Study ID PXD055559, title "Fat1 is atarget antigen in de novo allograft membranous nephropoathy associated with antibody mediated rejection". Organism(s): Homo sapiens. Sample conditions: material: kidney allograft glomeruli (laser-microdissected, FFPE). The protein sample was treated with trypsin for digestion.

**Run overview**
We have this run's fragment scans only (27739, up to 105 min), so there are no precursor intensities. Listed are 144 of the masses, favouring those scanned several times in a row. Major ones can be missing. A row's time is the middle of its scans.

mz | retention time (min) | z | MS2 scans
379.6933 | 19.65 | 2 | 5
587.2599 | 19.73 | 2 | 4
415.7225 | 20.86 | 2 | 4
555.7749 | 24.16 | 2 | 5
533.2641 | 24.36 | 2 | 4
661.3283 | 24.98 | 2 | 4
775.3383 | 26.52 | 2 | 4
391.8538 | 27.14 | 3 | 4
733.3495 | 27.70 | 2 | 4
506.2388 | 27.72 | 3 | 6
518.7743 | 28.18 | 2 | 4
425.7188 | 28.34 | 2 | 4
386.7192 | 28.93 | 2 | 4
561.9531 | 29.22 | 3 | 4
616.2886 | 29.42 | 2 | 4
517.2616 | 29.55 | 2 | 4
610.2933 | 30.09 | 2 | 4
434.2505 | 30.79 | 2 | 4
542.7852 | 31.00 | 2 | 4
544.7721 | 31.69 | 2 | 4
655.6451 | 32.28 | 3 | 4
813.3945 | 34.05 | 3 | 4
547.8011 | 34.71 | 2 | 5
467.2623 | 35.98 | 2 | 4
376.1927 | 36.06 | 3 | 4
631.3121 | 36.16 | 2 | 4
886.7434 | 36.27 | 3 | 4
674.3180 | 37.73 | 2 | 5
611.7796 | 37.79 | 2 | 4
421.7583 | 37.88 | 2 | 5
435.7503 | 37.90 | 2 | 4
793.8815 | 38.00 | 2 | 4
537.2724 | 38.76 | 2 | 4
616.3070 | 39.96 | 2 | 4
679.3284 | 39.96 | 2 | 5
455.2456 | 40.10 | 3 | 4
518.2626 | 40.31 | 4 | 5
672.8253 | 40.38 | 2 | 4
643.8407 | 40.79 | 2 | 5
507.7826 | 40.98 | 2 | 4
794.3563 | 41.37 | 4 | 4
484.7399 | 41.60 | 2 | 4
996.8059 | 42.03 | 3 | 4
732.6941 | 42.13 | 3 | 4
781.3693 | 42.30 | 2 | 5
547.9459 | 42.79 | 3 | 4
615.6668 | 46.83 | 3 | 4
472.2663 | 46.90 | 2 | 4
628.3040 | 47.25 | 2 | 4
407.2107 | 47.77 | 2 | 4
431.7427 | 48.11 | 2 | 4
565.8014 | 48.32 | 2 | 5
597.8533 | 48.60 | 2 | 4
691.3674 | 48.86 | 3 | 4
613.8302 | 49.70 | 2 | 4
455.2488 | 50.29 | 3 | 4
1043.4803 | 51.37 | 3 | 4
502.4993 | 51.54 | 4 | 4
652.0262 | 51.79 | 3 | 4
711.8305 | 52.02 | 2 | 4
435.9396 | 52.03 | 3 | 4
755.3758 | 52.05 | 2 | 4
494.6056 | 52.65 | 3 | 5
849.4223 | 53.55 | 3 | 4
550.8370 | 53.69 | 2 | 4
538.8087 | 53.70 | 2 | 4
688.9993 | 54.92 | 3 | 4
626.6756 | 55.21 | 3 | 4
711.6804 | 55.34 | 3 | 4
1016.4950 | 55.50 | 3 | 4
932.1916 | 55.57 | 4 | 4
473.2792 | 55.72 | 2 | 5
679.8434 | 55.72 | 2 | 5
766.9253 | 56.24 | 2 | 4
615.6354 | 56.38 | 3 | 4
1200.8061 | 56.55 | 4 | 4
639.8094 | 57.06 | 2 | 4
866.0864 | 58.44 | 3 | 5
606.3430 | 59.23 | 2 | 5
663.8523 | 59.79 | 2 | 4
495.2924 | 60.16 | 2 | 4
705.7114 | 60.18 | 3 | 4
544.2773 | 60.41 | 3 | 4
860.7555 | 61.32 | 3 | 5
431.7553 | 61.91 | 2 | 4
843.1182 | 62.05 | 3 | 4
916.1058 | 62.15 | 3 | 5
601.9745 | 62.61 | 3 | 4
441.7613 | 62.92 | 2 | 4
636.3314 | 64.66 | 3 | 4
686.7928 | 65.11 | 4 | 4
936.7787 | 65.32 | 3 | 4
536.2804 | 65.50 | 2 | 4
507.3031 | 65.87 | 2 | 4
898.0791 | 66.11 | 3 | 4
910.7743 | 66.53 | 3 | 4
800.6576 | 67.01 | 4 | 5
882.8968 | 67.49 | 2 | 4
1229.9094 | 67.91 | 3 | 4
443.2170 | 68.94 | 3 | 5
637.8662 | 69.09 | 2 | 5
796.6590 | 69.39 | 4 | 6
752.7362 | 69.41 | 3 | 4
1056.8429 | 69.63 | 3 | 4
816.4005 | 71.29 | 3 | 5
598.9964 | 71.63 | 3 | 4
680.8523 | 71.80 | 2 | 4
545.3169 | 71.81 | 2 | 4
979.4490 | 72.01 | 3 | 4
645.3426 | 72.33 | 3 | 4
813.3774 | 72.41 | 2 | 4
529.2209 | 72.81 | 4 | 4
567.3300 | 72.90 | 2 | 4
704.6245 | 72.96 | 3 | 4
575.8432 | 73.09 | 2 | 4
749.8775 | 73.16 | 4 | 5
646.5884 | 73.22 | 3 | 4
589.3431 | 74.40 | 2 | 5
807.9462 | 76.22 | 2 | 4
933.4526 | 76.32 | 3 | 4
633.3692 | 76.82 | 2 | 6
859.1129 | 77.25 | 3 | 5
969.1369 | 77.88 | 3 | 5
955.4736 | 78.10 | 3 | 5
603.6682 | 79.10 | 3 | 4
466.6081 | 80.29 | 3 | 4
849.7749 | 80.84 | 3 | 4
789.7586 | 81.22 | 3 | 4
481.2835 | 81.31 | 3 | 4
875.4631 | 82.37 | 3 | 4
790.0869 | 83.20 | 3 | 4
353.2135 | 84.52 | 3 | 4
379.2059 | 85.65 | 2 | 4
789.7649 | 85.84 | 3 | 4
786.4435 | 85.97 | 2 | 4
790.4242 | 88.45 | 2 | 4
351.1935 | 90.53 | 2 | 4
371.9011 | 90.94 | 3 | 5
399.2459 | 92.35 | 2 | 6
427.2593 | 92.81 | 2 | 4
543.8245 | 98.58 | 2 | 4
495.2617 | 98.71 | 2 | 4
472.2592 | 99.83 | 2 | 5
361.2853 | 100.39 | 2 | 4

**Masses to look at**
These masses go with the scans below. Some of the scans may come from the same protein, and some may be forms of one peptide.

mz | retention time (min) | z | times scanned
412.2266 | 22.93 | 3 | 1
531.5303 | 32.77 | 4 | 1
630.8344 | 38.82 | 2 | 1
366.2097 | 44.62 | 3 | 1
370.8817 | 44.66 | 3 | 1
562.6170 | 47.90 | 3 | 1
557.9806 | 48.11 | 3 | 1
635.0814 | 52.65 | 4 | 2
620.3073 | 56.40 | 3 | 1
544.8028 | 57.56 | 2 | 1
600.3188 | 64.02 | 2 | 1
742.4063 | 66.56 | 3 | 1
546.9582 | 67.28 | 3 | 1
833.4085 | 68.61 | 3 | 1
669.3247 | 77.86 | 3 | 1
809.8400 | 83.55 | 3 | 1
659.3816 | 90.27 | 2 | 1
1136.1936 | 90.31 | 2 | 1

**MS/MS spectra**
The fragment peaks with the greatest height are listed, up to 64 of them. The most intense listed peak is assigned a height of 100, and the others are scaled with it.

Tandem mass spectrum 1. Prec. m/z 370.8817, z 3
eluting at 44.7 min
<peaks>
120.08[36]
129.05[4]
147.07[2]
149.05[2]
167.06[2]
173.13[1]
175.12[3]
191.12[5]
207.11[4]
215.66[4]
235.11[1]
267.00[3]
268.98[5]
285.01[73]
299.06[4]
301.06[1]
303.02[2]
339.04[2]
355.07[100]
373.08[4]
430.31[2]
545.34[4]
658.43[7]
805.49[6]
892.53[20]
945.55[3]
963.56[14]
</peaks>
Top candidate: FASFIDK[Dimethyl]VR (90%)
From: Keratin, type II cytoskeletal 1 (KRT1, P04264) (or a close relative), a common contaminant
Explained peaks:
<peaks>
120.08[36] (immonium F)
129.05[4] (?)
147.07[2] (?)
149.05[2] (?)
167.06[2] (?)
173.13[1] (?)
175.12[3] (y1)
191.12[5] (a2)
207.11[4] (?)
215.66[4] (y3(2+))
235.11[1] (?)
267.00[3] (?)
268.98[5] (?)
285.01[73] (?)
299.06[4] (?)
301.06[1] (?)
303.02[2] (?)
339.04[2] (?)
355.07[100] (?)
373.08[4] (?)
430.31[2] (y3)
545.34[4] (y4)
658.43[7] (y5)
805.49[6] (y6)
892.53[20] (y7)
945.55[3] (y8-H2O)
963.56[14] (y8)
</peaks>

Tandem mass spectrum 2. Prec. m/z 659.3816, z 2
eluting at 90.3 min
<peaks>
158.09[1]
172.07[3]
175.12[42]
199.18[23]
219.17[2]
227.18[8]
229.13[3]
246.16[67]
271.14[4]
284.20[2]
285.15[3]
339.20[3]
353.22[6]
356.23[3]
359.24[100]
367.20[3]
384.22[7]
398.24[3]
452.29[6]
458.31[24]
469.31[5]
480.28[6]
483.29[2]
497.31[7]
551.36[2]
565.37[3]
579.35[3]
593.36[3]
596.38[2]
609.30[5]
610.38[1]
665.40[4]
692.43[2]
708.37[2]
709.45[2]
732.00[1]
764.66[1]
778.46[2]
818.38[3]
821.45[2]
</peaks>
Top candidate: LLGNVLVC[Trioxidation]VLAR (90%)
From: Hemoglobin subunit delta (HBD, P02042) (or a close relative)
Explained peaks:
<peaks>
158.09[1] (y1-NH3)
172.07[3] (int GN)
175.12[42] (y1)
199.18[23] (a2)
219.17[2] (?)
227.18[8] (b2)
229.13[3] (y2-NH3)
246.16[67] (y2)
271.14[4] (int GNV)
284.20[2] (b3)
285.15[3] (int LGN)
339.20[3] (?)
353.22[6] (?)
356.23[3] (?)
359.24[100] (y3)
367.20[3] (?)
384.22[7] (int LGNV)
398.24[3] (b4)
452.29[6] (?)
458.31[24] (y4)
469.31[5] (a5)
480.28[6] (b5-NH3)
483.29[2] (?)
497.31[7] (b5)
551.36[2] (?)
565.37[3] (?)
579.35[3] (?)
593.36[3] (b6-NH3)
596.38[2] (?)
609.30[5] (y5)
610.38[1] (b6)
665.40[4] (?)
692.43[2] (b7-NH3)
708.37[2] (y6)
709.45[2] (?)
732.00[1] (?)
764.66[1] (?)
778.46[2] (?)
818.38[3] (?)
821.45[2] (y7)
</peaks>

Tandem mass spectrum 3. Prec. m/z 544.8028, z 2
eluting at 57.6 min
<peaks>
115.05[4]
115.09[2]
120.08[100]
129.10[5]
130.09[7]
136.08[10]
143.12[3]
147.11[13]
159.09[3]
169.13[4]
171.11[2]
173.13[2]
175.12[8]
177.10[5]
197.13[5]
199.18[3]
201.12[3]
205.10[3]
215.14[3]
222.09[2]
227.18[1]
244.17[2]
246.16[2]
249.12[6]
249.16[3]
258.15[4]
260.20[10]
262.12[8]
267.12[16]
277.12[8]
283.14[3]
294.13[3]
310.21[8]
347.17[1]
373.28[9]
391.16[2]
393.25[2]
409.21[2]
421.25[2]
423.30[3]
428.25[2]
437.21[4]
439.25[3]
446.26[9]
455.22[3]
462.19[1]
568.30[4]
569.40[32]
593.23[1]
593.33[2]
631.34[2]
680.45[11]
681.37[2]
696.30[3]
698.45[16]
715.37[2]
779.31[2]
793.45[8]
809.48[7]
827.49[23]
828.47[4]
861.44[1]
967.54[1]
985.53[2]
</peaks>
Top candidate: GGFEEPVLLK (99%)
From: Deoxynucleoside triphosphate triphosphohydrolase SAMHD1 (SAMHD1, Q9Y3Z3)
Explained peaks:
<peaks>
115.05[4] (b2)
115.09[2] (?)
120.08[100] (immonium F)
129.10[5] (y1-H2O)
130.09[7] (y1-NH3)
136.08[10] (?)
143.12[3] (?)
147.11[13] (y1)
159.09[3] (?)
169.13[4] (int PV-CO)
171.11[2] (?)
173.13[2] (?)
175.12[8] (?)
177.10[5] (int GF-CO)
197.13[5] (int PV)
199.18[3] (int LL-CO)
201.12[3] (?)
205.10[3] (int GF)
215.14[3] (?)
222.09[2] (?)
227.18[1] (int LL)
244.17[2] (?)
246.16[2] (?)
249.12[6] (int FE-CO)
249.16[3] (?)
258.15[4] (?)
260.20[10] (y2)
262.12[8] (b3)
267.12[16] (?)
277.12[8] (int FE)
283.14[3] (?)
294.13[3] (?)
310.21[8] (int PVL)
347.17[1] (?)
373.28[9] (y3)
391.16[2] (b4)
393.25[2] (?)
409.21[2] (?)
421.25[2] (?)
423.30[3] (int PVLL)
428.25[2] (?)
437.21[4] (?)
439.25[3] (?)
446.26[9] (?)
455.22[3] (int EEPV)
462.19[1] (?)
568.30[4] (?)
569.40[32] (y5)
593.23[1] (?)
593.33[2] (?)
631.34[2] (?)
680.45[11] (?)
681.37[2] (?)
696.30[3] (?)
698.45[16] (y6)
715.37[2] (?)
779.31[2] (?)
793.45[8] (?)
809.48[7] (y7-H2O)
827.49[23] (y7)
828.47[4] (?)
861.44[1] (?)
967.54[1] (?)
985.53[2] (?)
</peaks>

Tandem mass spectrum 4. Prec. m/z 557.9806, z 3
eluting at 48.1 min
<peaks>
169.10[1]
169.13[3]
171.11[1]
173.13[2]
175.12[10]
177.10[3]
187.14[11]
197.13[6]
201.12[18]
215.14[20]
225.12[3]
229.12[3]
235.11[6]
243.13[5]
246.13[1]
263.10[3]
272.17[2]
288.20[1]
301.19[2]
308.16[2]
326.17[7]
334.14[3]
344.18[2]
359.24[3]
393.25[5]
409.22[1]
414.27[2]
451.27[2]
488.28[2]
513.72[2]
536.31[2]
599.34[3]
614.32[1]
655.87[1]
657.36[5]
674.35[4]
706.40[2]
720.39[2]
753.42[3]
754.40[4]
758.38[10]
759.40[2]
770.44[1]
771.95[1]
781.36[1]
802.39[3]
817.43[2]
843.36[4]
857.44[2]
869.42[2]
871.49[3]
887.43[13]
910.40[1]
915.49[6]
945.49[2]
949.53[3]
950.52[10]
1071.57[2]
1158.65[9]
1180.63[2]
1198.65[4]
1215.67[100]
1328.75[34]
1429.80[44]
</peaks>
Top candidate: ELTIGSK[Dimethyl]LQDAEIAR (90%)
From: Protein S100-A6 (S100A6, P06703)
Explained peaks:
<peaks>
169.10[1] (?)
169.13[3] (?)
171.11[1] (int IG)
173.13[2] (?)
175.12[10] (y1)
177.10[3] (?)
187.14[11] (?)
197.13[6] (?)
201.12[18] (?)
215.14[20] (a2)
225.12[3] (b2-H2O)
229.12[3] (?)
235.11[6] (?)
243.13[5] (b2)
246.13[1] (?)
263.10[3] (?)
272.17[2] (?)
288.20[1] (?)
301.19[2] (int GSK[Dimethyl])
308.16[2] (?)
326.17[7] (b3-H2O)
334.14[3] (?)
344.18[2] (b3)
359.24[3] (y3)
393.25[5] (?)
409.22[1] (?)
414.27[2] (int IGSK[Dimethyl])
451.27[2] (?)
488.28[2] (y4)
513.72[2] (?)
536.31[2] (y9(2+))
599.34[3] (y11-H2O(2+))
614.32[1] (?)
655.87[1] (y12-H2O(2+))
657.36[5] (?)
674.35[4] (y6)
706.40[2] (y13-H2O(2+))
720.39[2] (?)
753.42[3] (?)
754.40[4] (?)
758.38[10] (?)
759.40[2] (?)
770.44[1] (?)
771.95[1] (y14(2+))
781.36[1] (?)
802.39[3] (?)
817.43[2] (?)
843.36[4] (?)
857.44[2] (?)
869.42[2] (?)
871.49[3] (?)
887.43[13] (?)
910.40[1] (?)
915.49[6] (y8)
945.49[2] (?)
949.53[3] (?)
950.52[10] (?)
1071.57[2] (?)
1158.65[9] (y10)
1180.63[2] (?)
1198.65[4] (y11-NH3)
1215.67[100] (y11)
1328.75[34] (y12)
1429.80[44] (y13)
</peaks>

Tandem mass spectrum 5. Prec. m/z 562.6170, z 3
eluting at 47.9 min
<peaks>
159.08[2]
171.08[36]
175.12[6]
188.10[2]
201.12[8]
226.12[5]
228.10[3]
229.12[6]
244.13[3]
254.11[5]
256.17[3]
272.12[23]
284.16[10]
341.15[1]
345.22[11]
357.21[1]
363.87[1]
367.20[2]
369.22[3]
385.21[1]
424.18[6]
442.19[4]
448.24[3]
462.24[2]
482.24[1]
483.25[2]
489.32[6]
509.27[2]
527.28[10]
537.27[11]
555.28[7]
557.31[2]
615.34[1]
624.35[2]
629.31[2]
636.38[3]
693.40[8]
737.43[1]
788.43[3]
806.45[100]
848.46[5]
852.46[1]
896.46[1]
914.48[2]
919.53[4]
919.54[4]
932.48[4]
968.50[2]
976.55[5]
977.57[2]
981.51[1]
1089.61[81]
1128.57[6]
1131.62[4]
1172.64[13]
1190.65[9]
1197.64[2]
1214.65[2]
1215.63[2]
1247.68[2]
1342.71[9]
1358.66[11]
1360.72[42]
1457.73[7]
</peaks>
Top candidate: VEVTEFEDIK[Methyl]SGYR (40%)
From: Protein SET (SET, Q01105) (or a close relative), if the peptide is right
Explained peaks:
<peaks>
159.08[2] (?)
171.08[36] (?)
175.12[6] (y1)
188.10[2] (?)
201.12[8] (a2)
226.12[5] (?)
228.10[3] (?)
229.12[6] (b2)
244.13[3] (?)
254.11[5] (?)
256.17[3] (?)
272.12[23] (?)
284.16[10] (?)
341.15[1] (?)
345.22[11] (?)
357.21[1] (?)
363.87[1] (?)
367.20[2] (?)
369.22[3] (y6(2+))
385.21[1] (?)
424.18[6] (?)
442.19[4] (?)
448.24[3] (?)
462.24[2] (?)
482.24[1] (y4)
483.25[2] (?)
489.32[6] (?)
509.27[2] (?)
527.28[10] (?)
537.27[11] (?)
555.28[7] (?)
557.31[2] (?)
615.34[1] (?)
624.35[2] (y5)
629.31[2] (y10(2+))
636.38[3] (?)
693.40[8] (?)
737.43[1] (y6)
788.43[3] (?)
806.45[100] (?)
848.46[5] (?)
852.46[1] (y7)
896.46[1] (?)
914.48[2] (?)
919.53[4] (?)
919.54[4] (?)
932.48[4] (?)
968.50[2] (?)
976.55[5] (?)
977.57[2] (?)
981.51[1] (y8)
1089.61[81] (?)
1128.57[6] (y9)
1131.62[4] (?)
1172.64[13] (?)
1190.65[9] (?)
1197.64[2] (?)
1214.65[2] (?)
1215.63[2] (?)
1247.68[2] (?)
1342.71[9] (?)
1358.66[11] (y11)
1360.72[42] (?)
1457.73[7] (y12)
</peaks>

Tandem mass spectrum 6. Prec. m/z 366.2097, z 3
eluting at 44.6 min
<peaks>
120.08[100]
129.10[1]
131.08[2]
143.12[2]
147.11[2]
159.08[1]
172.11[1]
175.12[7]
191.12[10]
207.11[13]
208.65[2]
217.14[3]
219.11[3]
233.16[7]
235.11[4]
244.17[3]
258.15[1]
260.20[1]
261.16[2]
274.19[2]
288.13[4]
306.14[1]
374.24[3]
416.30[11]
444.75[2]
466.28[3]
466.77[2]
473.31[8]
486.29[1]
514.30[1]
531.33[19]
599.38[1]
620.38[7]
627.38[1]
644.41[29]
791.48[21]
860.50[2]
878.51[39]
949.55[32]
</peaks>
Compared with scan 1, the neutral mass is about 14.02 Da lighter. Recurring here: scan 1's y1. Moved by the same mass, divided by the ion's charge: that scan's y3 to 416.30, y3(2+) to 208.65, y4 to 531.33, y5 to 644.41, y6 to 791.48.
Top candidate: FASFIDK[Methyl]VR (90%)
From: Keratin, type II cytoskeletal 1 (KRT1, P04264) (or a close relative), a common contaminant
Explained peaks:
<peaks>
120.08[100] (immonium F)
129.10[1] (?)
131.08[2] (int AS-CO)
143.12[2] (?)
147.11[2] (?)
159.08[1] (int AS)
172.11[1] (?)
175.12[7] (y1)
191.12[10] (a2)
207.11[13] (int SF-CO)
208.65[2] (y3(2+))
217.14[3] (?)
219.11[3] (b2)
233.16[7] (int FI-CO)
235.11[4] (int SF)
244.17[3] (?)
258.15[1] (int DK[Methyl])
260.20[1] (?)
261.16[2] (int FI)
274.19[2] (y2)
288.13[4] (b3-H2O)
306.14[1] (b3)
374.24[3] (?)
416.30[11] (y3)
444.75[2] (?)
466.28[3] (y8-H2O(2+))
466.77[2] (?)
473.31[8] (?)
486.29[1] (?)
514.30[1] (y4-NH3)
531.33[19] (y4)
599.38[1] (?)
620.38[7] (?)
627.38[1] (y5-NH3)
644.41[29] (y5)
791.48[21] (y6)
860.50[2] (y7-H2O)
878.51[39] (y7)
949.55[32] (y8)
</peaks>

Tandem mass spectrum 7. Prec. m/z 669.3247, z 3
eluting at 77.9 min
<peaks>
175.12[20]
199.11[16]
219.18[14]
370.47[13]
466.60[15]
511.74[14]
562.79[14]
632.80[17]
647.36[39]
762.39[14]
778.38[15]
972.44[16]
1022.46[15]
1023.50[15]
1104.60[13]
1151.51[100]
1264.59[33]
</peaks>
Top candidate: MGPTELLIEMEDWK[Methyl]GDK (30%); MGPTELLIEMEDWKGD[Methyl]K (5%)
From: Fibrinogen beta chain (FGB, P02675), if the peptide is right
Explained peaks, assuming the first:
<peaks>
175.12[20] (?)
199.11[16] (int PT)
219.18[14] (?)
370.47[13] (?)
466.60[15] (?)
511.74[14] (y8(2+))
562.79[14] (?)
632.80[17] (y10(2+))
647.36[39] (y5)
762.39[14] (y6)
778.38[15] (?)
972.44[16] (?)
1022.46[15] (y8)
1023.50[15] (?)
1104.60[13] (?)
1151.51[100] (y9)
1264.59[33] (y10)
</peaks>

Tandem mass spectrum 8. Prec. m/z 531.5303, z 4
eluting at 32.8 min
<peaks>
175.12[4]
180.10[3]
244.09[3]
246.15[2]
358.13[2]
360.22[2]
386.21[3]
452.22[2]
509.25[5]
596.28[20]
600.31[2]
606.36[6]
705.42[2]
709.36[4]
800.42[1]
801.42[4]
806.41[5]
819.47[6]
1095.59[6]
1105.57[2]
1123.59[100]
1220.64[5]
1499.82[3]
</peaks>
Top candidate: REEAP[Oxidation]SLRPAPPPISGGGYR (20%); REEAPSLRP[Oxidation]APPPISGGGYR (20%)
From: Fibrinogen beta chain (FGB, P02675), if the peptide is right
Explained peaks, assuming the first:
<peaks>
175.12[4] (y1)
180.10[3] (?)
244.09[3] (?)
246.15[2] (?)
358.13[2] (?)
360.22[2] (?)
386.21[3] (?)
452.22[2] (y4)
509.25[5] (y5)
596.28[20] (y6)
600.31[2] (?)
606.36[6] (?)
705.42[2] (?)
709.36[4] (y7)
800.42[1] (?)
801.42[4] (?)
806.41[5] (y8)
819.47[6] (?)
1095.59[6] (a10)
1105.57[2] (b10-H2O)
1123.59[100] (b10)
1220.64[5] (b11)
1499.82[3] (?)
</peaks>

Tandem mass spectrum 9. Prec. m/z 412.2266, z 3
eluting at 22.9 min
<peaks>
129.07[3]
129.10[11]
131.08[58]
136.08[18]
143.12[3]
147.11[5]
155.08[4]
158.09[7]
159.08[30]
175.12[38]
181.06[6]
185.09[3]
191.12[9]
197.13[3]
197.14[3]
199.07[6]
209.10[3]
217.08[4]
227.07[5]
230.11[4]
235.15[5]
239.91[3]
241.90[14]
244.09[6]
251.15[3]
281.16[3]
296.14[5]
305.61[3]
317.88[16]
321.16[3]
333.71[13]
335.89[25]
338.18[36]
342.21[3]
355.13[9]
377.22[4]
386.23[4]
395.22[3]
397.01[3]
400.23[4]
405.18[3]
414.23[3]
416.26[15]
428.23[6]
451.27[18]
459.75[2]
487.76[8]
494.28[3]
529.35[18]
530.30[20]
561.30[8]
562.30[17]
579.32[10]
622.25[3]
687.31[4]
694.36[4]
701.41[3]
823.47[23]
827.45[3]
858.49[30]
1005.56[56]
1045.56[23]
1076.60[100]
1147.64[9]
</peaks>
Top candidate: SAAFSGR[Dimethyl]GAQVR (85%)
From: Keratin, type II cytoskeletal 7 (KRT7, P08729) (or a close relative)
Explained peaks:
<peaks>
129.07[3] (int GA)
129.10[11] (?)
131.08[58] (a2)
136.08[18] (?)
143.12[3] (?)
147.11[5] (?)
155.08[4] (?)
158.09[7] (y1-NH3)
159.08[30] (b2)
175.12[38] (y1)
181.06[6] (?)
185.09[3] (?)
191.12[9] (?)
197.13[3] (?)
197.14[3] (?)
199.07[6] (?)
209.10[3] (?)
217.08[4] (?)
227.07[5] (?)
230.11[4] (b3)
235.15[5] (?)
239.91[3] (?)
241.90[14] (?)
244.09[6] (?)
251.15[3] (?)
281.16[3] (?)
296.14[5] (?)
305.61[3] (?)
317.88[16] (?)
321.16[3] (?)
333.71[13] (?)
335.89[25] (?)
338.18[36] (?)
342.21[3] (?)
355.13[9] (?)
377.22[4] (?)
386.23[4] (y7(2+))
395.22[3] (?)
397.01[3] (?)
400.23[4] (?)
405.18[3] (?)
414.23[3] (?)
416.26[15] (?)
428.23[6] (?)
451.27[18] (?)
459.75[2] (?)
487.76[8] (?)
494.28[3] (y9-H2O(2+))
529.35[18] (?)
530.30[20] (y5)
561.30[8] (?)
562.30[17] (?)
579.32[10] (?)
622.25[3] (?)
687.31[4] (?)
694.36[4] (?)
701.41[3] (?)
823.47[23] (?)
827.45[3] (?)
858.49[30] (y8)
1005.56[56] (y9)
1045.56[23] (?)
1076.60[100] (y10)
1147.64[9] (y11)
</peaks>

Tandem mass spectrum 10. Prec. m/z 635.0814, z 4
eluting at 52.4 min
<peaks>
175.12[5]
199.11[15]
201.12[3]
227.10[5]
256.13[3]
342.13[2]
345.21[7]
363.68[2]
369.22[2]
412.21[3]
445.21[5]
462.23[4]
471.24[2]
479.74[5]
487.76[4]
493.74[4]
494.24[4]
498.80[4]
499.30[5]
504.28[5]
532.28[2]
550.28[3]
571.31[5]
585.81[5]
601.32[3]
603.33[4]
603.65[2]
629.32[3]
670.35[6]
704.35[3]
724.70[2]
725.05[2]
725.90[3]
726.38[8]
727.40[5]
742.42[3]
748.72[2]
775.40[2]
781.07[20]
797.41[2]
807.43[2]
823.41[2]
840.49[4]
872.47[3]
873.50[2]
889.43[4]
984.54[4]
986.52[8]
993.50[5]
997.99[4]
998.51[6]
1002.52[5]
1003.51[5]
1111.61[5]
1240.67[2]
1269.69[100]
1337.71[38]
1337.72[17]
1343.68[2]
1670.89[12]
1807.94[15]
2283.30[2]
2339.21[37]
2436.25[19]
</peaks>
Top candidate: unidentified

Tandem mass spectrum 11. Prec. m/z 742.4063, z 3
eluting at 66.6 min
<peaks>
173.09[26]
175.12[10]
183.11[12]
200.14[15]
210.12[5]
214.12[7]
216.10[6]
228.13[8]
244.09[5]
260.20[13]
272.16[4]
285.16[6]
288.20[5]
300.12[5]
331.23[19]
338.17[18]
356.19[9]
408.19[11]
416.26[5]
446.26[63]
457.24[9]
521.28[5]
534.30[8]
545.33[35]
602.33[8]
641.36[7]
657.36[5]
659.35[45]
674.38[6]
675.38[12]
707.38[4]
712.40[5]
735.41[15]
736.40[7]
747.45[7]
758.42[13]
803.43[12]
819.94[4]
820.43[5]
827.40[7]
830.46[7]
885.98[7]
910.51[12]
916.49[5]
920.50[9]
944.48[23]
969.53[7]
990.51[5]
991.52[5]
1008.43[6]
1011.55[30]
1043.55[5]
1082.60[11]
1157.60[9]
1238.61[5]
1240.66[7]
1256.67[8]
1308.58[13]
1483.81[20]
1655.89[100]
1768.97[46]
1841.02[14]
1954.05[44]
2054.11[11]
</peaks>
Top candidate: TAVNALWGK[Dimethyl]VNVDAVGGEALGR (85%)
From: Hemoglobin subunit delta (HBD, P02042) (or a close relative)
Explained peaks:
<peaks>
173.09[26] (b2)
175.12[10] (y1)
183.11[12] (?)
200.14[15] (?)
210.12[5] (?)
214.12[7] (int VN)
216.10[6] (?)
228.13[8] (int AVG)
244.09[5] (int GGE)
260.20[13] (?)
272.16[4] (b3)
285.16[6] (int AVN)
288.20[5] (?)
300.12[5] (?)
331.23[19] (?)
338.17[18] (?)
356.19[9] (int AVNA)
408.19[11] (?)
416.26[5] (y4)
446.26[63] (?)
457.24[9] (b5)
521.28[5] (?)
534.30[8] (?)
545.33[35] (?)
602.33[8] (y6)
641.36[7] (?)
657.36[5] (?)
659.35[45] (y7)
674.38[6] (?)
675.38[12] (?)
707.38[4] (?)
712.40[5] (?)
735.41[15] (y15(2+))
736.40[7] (prec-H2O(3+))
747.45[7] (?)
758.42[13] (y8)
803.43[12] (?)
819.94[4] (y16-NH3(2+))
820.43[5] (?)
827.40[7] (?)
830.46[7] (?)
885.98[7] (?)
910.51[12] (?)
916.49[5] (?)
920.50[9] (y18(2+))
944.48[23] (y10)
969.53[7] (?)
990.51[5] (?)
991.52[5] (?)
1008.43[6] (?)
1011.55[30] (?)
1043.55[5] (y11)
1082.60[11] (?)
1157.60[9] (y12)
1238.61[5] (?)
1240.66[7] (?)
1256.67[8] (y13)
1308.58[13] (?)
1483.81[20] (?)
1655.89[100] (y16)
1768.97[46] (y17)
1841.02[14] (?)
1954.05[44] (y19)
2054.11[11] (?)
</peaks>

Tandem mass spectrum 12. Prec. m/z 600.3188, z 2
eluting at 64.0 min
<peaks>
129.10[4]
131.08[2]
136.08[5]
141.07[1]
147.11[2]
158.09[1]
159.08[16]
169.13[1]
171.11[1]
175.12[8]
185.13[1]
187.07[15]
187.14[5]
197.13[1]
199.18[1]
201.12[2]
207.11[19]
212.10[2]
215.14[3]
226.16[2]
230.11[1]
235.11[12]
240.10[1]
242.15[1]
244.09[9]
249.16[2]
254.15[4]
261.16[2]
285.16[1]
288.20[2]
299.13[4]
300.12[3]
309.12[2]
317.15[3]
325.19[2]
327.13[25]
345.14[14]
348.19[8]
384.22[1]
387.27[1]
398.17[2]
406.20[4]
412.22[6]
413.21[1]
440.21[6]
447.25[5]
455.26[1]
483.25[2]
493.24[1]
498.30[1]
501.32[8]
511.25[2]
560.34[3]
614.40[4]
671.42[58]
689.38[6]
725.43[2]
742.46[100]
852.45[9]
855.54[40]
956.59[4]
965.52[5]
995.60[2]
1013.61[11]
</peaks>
Top candidate: SFLYEIVSNK (99%)
From: Deoxynucleoside triphosphate triphosphohydrolase SAMHD1 (SAMHD1, Q9Y3Z3)
Explained peaks:
<peaks>
129.10[4] (y1-H2O)
131.08[2] (?)
136.08[5] (immonium Y)
141.07[1] (?)
147.11[2] (y1)
158.09[1] (?)
159.08[16] (?)
169.13[1] (?)
171.11[1] (?)
175.12[8] (?)
185.13[1] (?)
187.07[15] (?)
187.14[5] (?)
197.13[1] (?)
199.18[1] (?)
201.12[2] (?)
207.11[19] (a2)
212.10[2] (?)
215.14[3] (?)
226.16[2] (?)
230.11[1] (?)
235.11[12] (b2)
240.10[1] (?)
242.15[1] (?)
244.09[9] (?)
249.16[2] (?)
254.15[4] (?)
261.16[2] (y2)
285.16[1] (?)
288.20[2] (?)
299.13[4] (?)
300.12[3] (?)
309.12[2] (?)
317.15[3] (?)
325.19[2] (?)
327.13[25] (?)
345.14[14] (?)
348.19[8] (b3)
384.22[1] (?)
387.27[1] (?)
398.17[2] (?)
406.20[4] (?)
412.22[6] (?)
413.21[1] (?)
440.21[6] (?)
447.25[5] (y4)
455.26[1] (?)
483.25[2] (?)
493.24[1] (b4-H2O)
498.30[1] (?)
501.32[8] (?)
511.25[2] (b4)
560.34[3] (y5)
614.40[4] (?)
671.42[58] (?)
689.38[6] (y6)
725.43[2] (?)
742.46[100] (?)
852.45[9] (b7)
855.54[40] (?)
956.59[4] (?)
965.52[5] (y8)
995.60[2] (?)
1013.61[11] (?)
</peaks>

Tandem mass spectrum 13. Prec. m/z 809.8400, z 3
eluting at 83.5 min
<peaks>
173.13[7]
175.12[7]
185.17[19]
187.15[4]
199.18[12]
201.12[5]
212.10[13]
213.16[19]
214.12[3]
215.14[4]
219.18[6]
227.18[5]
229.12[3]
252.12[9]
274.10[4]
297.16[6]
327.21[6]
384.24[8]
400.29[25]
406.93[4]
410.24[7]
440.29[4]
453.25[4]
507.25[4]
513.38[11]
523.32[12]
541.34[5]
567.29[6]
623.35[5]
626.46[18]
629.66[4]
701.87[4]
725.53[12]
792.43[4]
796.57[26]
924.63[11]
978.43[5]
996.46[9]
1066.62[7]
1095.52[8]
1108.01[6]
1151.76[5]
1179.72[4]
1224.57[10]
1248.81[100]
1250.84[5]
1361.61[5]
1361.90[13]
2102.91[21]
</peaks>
Top candidate: LLGGVTIAQGGVLPNIQAVLLPK[Dimethyl]K (85%); LLGGVTIAQGGVLPNIQAVLLPKK[Dimethyl] (5%)
From: Histone H2AX (H2AX, P16104) (or a close relative)
Explained peaks, assuming the first:
<peaks>
173.13[7] (int VT-CO)
175.12[7] (?)
185.17[19] (int VL-CO)
187.15[4] (int TI-CO)
199.18[12] (a2)
201.12[5] (int VT)
212.10[13] (int PN)
213.16[19] (int VL)
214.12[3] (int GGV)
215.14[4] (int TI)
219.18[6] (?)
227.18[5] (b2)
229.12[3] (?)
252.12[9] (?)
274.10[4] (?)
297.16[6] (?)
327.21[6] (int LGGV)
384.24[8] (?)
400.29[25] (y3)
406.93[4] (?)
410.24[7] (?)
440.29[4] (b5)
453.25[4] (int PNIQ)
507.25[4] (?)
513.38[11] (y4)
523.32[12] (b6-H2O)
541.34[5] (b6)
567.29[6] (?)
623.35[5] (?)
626.46[18] (y5)
629.66[4] (?)
701.87[4] (?)
725.53[12] (y6)
792.43[4] (?)
796.57[26] (y7)
924.63[11] (y8)
978.43[5] (?)
996.46[9] (?)
1066.62[7] (b12)
1095.52[8] (?)
1108.01[6] (?)
1151.76[5] (y10)
1179.72[4] (b13)
1224.57[10] (?)
1248.81[100] (y11)
1250.84[5] (?)
1361.61[5] (?)
1361.90[13] (y12)
2102.91[21] (?)
</peaks>

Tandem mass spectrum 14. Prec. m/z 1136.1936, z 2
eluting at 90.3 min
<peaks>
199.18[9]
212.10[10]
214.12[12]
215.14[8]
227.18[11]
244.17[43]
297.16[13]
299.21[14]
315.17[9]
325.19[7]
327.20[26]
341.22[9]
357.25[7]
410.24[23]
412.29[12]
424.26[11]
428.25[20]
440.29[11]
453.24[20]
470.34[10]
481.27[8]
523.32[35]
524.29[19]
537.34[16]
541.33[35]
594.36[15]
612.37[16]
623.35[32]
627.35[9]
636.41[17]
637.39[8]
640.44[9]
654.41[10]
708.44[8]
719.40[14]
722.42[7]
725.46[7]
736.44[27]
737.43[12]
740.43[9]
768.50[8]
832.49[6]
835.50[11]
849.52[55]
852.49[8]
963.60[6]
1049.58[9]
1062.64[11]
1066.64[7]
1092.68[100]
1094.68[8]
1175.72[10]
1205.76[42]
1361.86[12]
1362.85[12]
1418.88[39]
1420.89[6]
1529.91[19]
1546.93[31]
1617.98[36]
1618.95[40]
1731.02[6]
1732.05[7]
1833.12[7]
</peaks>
Against scan 13, this peptide measures about 156.13 Da lighter. Recurring here: scan 13's b2, b5, b6 and b12. Moved by the same mass: that scan's y3 to 244.17 (y2 here), y4 to 357.25 (y3 here), y5 to 470.34 (y4 here), y7 to 640.44 (y6 here), y8 to 768.50 (y7 here).
Top candidate: LLGGVTIAQGGVLPNIQAVLLPK (99%)
From: Histone H2AX (H2AX, P16104) (or a close relative)
Explained peaks:
<peaks>
199.18[9] (a2)
212.10[10] (int PN)
214.12[12] (int GGV)
215.14[8] (int TI)
227.18[11] (b2)
244.17[43] (y2)
297.16[13] (?)
299.21[14] (?)
315.17[9] (int GGVT)
325.19[7] (int LPN)
327.20[26] (int LGGV)
341.22[9] (b4)
357.25[7] (y3)
410.24[23] (?)
412.29[12] (a5)
424.26[11] (int VLPN)
428.25[20] (?)
440.29[11] (b5)
453.24[20] (?)
470.34[10] (y4)
481.27[8] (?)
523.32[35] (b6-H2O)
524.29[19] (int PNIQA)
537.34[16] (?)
541.33[35] (b6)
594.36[15] (?)
612.37[16] (?)
623.35[32] (int PNIQAV)
627.35[9] (?)
636.41[17] (b7-H2O)
637.39[8] (?)
640.44[9] (y6)
654.41[10] (b7)
708.44[8] (?)
719.40[14] (?)
722.42[7] (?)
725.46[7] (b8)
736.44[27] (?)
737.43[12] (?)
740.43[9] (?)
768.50[8] (y7)
832.49[6] (?)
835.50[11] (b9-H2O)
849.52[55] (?)
852.49[8] (?)
963.60[6] (?)
1049.58[9] (b12-NH3)
1062.64[11] (?)
1066.64[7] (b12)
1092.68[100] (y10)
1094.68[8] (?)
1175.72[10] (?)
1205.76[42] (y11)
1361.86[12] (y13)
1362.85[12] (?)
1418.88[39] (y14)
1420.89[6] (?)
1529.91[19] (y15-NH3)
1546.93[31] (y15)
1617.98[36] (y16)
1618.95[40] (?)
1731.02[6] (?)
1732.05[7] (?)
1833.12[7] (?)
</peaks>

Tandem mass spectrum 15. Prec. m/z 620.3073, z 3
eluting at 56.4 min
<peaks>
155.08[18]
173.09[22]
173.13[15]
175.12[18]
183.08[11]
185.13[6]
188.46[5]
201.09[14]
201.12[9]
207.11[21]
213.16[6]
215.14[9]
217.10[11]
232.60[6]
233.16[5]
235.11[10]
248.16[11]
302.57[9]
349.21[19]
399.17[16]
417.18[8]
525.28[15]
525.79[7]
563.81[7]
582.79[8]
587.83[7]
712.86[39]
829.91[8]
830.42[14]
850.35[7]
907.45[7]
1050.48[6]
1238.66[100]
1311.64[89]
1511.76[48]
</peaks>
Top candidate: EAFSLFDK[Methyl]DGDGTITTK (80%)
From: Calmodulin-1 (CALM1, P0DP23), if the peptide is right
Explained peaks:
<peaks>
155.08[18] (?)
173.09[22] (a2)
173.13[15] (int SL-CO)
175.12[18] (?)
183.08[11] (b2-H2O)
185.13[6] (?)
188.46[5] (?)
201.09[14] (b2)
201.12[9] (int SL)
207.11[21] (int FS-CO)
213.16[6] (?)
215.14[9] (int TI)
217.10[11] (int FS-H2O)
232.60[6] (?)
233.16[5] (?)
235.11[10] (int FS)
248.16[11] (y2)
302.57[9] (?)
349.21[19] (y3)
399.17[16] (?)
417.18[8] (b4-H2O)
525.28[15] (y10(2+))
525.79[7] (?)
563.81[7] (?)
582.79[8] (y11(2+))
587.83[7] (?)
712.86[39] (y13(2+))
829.91[8] (y15(2+))
830.42[14] (?)
850.35[7] (?)
907.45[7] (y9)
1050.48[6] (b9-NH3)
1238.66[100] (?)
1311.64[89] (y12)
1511.76[48] (y14)
</peaks>

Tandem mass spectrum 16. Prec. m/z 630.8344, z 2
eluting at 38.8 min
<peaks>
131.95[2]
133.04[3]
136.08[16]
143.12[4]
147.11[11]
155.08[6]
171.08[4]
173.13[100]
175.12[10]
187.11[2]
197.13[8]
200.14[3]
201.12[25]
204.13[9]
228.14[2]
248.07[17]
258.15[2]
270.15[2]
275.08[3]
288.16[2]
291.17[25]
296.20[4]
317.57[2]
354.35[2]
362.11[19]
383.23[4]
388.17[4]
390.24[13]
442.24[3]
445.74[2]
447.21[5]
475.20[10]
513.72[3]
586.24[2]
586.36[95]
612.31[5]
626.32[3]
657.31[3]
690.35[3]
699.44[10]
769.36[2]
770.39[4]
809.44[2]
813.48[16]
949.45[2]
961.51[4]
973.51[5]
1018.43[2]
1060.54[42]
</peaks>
Top candidate: TVSC[Carbamidomethyl]NIPVVSGK (99%)
From: Fibrinogen beta chain (FGB, P02675)
Explained peaks:
<peaks>
131.95[2] (?)
133.04[3] (immonium C(cam))
136.08[16] (?)
143.12[4] (?)
147.11[11] (y1)
155.08[6] (?)
171.08[4] (?)
173.13[100] (a2)
175.12[10] (?)
187.11[2] (y2-NH3)
197.13[8] (int PV)
200.14[3] (int NI-CO)
201.12[25] (b2)
204.13[9] (y2)
228.14[2] (int NI)
248.07[17] (int SC[Carbamidomethyl])
258.15[2] (?)
270.15[2] (b3-H2O)
275.08[3] (int C[Carbamidomethyl]N)
288.16[2] (b3)
291.17[25] (y3)
296.20[4] (int PVV)
317.57[2] (?)
354.35[2] (?)
362.11[19] (int SC[Carbamidomethyl]N)
383.23[4] (int PVVS)
388.17[4] (int C[Carbamidomethyl]NI)
390.24[13] (y4)
442.24[3] (?)
445.74[2] (?)
447.21[5] (?)
475.20[10] (int SC[Carbamidomethyl]NI)
513.72[3] (?)
586.24[2] (?)
586.36[95] (y6)
612.31[5] (?)
626.32[3] (?)
657.31[3] (b6-H2O)
690.35[3] (?)
699.44[10] (y7)
769.36[2] (?)
770.39[4] (?)
809.44[2] (?)
813.48[16] (y8)
949.45[2] (?)
961.51[4] (?)
973.51[5] (y9)
1018.43[2] (?)
1060.54[42] (y10)
</peaks>

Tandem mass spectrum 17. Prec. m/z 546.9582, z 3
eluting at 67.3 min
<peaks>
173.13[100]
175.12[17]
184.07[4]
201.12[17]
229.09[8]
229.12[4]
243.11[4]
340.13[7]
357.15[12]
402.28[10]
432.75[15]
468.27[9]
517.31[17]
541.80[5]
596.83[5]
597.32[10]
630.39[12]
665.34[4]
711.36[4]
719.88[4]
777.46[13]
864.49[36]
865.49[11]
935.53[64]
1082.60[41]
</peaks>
Top candidate: SLNNQFASFIDKVR (99%)
From: Keratin, type II cytoskeletal 1 (KRT1, P04264) (or a close relative), a common contaminant
Explained peaks:
<peaks>
173.13[100] (a2)
175.12[17] (y1)
184.07[4] (?)
201.12[17] (b2)
229.09[8] (int NN)
229.12[4] (int ID)
243.11[4] (int NQ)
340.13[7] (?)
357.15[12] (int NNQ)
402.28[10] (y3)
432.75[15] (y7(2+))
468.27[9] (y8(2+))
517.31[17] (y4)
541.80[5] (y9(2+))
596.83[5] (y10-H2O(2+))
597.32[10] (y10-NH3(2+))
630.39[12] (y5)
665.34[4] (?)
711.36[4] (y12-NH3(2+))
719.88[4] (y12(2+))
777.46[13] (y6)
864.49[36] (y7)
865.49[11] (?)
935.53[64] (y8)
1082.60[41] (y9)
</peaks>

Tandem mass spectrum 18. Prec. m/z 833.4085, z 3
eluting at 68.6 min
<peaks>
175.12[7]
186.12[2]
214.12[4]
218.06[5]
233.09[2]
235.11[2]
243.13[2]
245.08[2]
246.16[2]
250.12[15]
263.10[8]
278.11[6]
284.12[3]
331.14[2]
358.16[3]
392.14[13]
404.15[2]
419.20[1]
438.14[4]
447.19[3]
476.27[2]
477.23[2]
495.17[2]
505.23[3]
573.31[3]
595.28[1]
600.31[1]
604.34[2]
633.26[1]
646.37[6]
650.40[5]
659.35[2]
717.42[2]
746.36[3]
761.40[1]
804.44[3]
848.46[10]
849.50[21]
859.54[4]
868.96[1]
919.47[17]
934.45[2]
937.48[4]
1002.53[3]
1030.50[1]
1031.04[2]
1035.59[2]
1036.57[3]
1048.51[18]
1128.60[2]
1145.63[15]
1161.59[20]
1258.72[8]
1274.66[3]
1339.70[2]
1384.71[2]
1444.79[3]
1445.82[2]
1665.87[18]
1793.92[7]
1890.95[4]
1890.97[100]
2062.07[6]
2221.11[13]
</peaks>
Top candidate: NYC[Carbamidomethyl]GLPGEYWLGNDK[Methyl]ISQLTR (90%)
From: Fibrinogen beta chain (FGB, P02675)
Explained peaks:
<peaks>
175.12[7] (y1)
186.12[2] (y3-H2O(2+))
214.12[4] (?)
218.06[5] (int C[Carbamidomethyl]G)
233.09[2] (?)
235.11[2] (?)
243.13[2] (?)
245.08[2] (?)
246.16[2] (?)
250.12[15] (a2)
263.10[8] (?)
278.11[6] (b2)
284.12[3] (int PGE)
331.14[2] (int C[Carbamidomethyl]GL)
358.16[3] (?)
392.14[13] (?)
404.15[2] (?)
419.20[1] (?)
438.14[4] (b3)
447.19[3] (int PGEY)
476.27[2] (?)
477.23[2] (?)
495.17[2] (b4)
505.23[3] (?)
573.31[3] (?)
595.28[1] (?)
600.31[1] (?)
604.34[2] (y5)
633.26[1] (int PGEYW)
646.37[6] (?)
650.40[5] (?)
659.35[2] (?)
717.42[2] (y6)
746.36[3] (?)
761.40[1] (?)
804.44[3] (y13(2+))
848.46[10] (?)
849.50[21] (?)
859.54[4] (y7)
868.96[1] (y14(2+))
919.47[17] (?)
934.45[2] (?)
937.48[4] (y16-NH3(2+))
1002.53[3] (y17(2+))
1030.50[1] (?)
1031.04[2] (y18(2+))
1035.59[2] (?)
1036.57[3] (?)
1048.51[18] (?)
1128.60[2] (y10-NH3)
1145.63[15] (y10)
1161.59[20] (?)
1258.72[8] (y11)
1274.66[3] (?)
1339.70[2] (?)
1384.71[2] (?)
1444.79[3] (y12)
1445.82[2] (?)
1665.87[18] (?)
1793.92[7] (y15)
1890.95[4] (?)
1890.97[100] (y16)
2062.07[6] (?)
2221.11[13] (y19)
</peaks>

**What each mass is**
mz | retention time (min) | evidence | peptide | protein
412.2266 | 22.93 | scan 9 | SAAFSGR[Dimethyl]GAQVR | KRT7 (or a close relative)
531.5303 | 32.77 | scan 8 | REEAP[Oxidation]SLRPAPPPISGGGYR (only a guess) | FGB, if the peptide is right
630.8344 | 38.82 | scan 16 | TVSC[Carbamidomethyl]NIPVVSGK | FGB
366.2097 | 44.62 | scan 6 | FASFIDK[Methyl]VR | KRT1 (or a close relative), a contaminant
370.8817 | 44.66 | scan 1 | FASFIDK[Dimethyl]VR | KRT1 (or a close relative), a contaminant
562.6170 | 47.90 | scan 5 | VEVTEFEDIK[Methyl]SGYR (only a guess) | SET (or a close relative), if the peptide is right
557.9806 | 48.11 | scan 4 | ELTIGSK[Dimethyl]LQDAEIAR | S100A6
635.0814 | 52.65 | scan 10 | unlabelled | -
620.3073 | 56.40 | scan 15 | EAFSLFDK[Methyl]DGDGTITTK (uncertain) | CALM1, if the peptide is right
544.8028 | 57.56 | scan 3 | GGFEEPVLLK | SAMHD1
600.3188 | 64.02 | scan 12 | SFLYEIVSNK | SAMHD1
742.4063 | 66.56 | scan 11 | TAVNALWGK[Dimethyl]VNVDAVGGEALGR | HBD (or a close relative)
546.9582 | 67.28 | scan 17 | SLNNQFASFIDKVR | KRT1 (or a close relative), a contaminant
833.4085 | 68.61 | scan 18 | NYC[Carbamidomethyl]GLPGEYWLGNDK[Methyl]ISQLTR | FGB
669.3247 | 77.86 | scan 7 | MGPTELLIEMEDWK[Methyl]GDK (only a guess) | FGB, if the peptide is right
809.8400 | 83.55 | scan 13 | LLGGVTIAQGGVLPNIQAVLLPK[Dimethyl]K (site uncertain) | H2AX (or a close relative)
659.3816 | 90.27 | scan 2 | LLGNVLVC[Trioxidation]VLAR | HBD (or a close relative)
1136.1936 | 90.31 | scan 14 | LLGGVTIAQGGVLPNIQAVLLPK | H2AX (or a close relative)

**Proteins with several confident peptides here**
- Scans 1, 6 and 17: 2 peptides of Keratin, type II cytoskeletal 1 (KRT1, P04264), a common contaminant. These scans cover residues 186-199 of its 644 residues. 1 of the peptides could also come from a close relative.
- Scans 2 and 11: 2 peptides of Hemoglobin subunit delta (HBD, P02042). These scans cover residues 10-31 and 106-117 of its 147 residues.
- Scans 3 and 12: 2 peptides of Deoxynucleoside triphosphate triphosphohydrolase SAMHD1 (SAMHD1, Q9Y3Z3). These scans cover residues 57-66 and 295-304 of its 626 residues.
- Scans 13 and 14: 2 peptides of Histone H2AX (H2AX, P16104). These scans cover residues 97-120 of its 143 residues. Each could also come from a close relative.
- Scans 16 and 18: 2 peptides of Fibrinogen beta chain (FGB, P02675). These scans cover residues 228-239 and 314-334 of its 491 residues. Scans 7 and 8 may belong here too.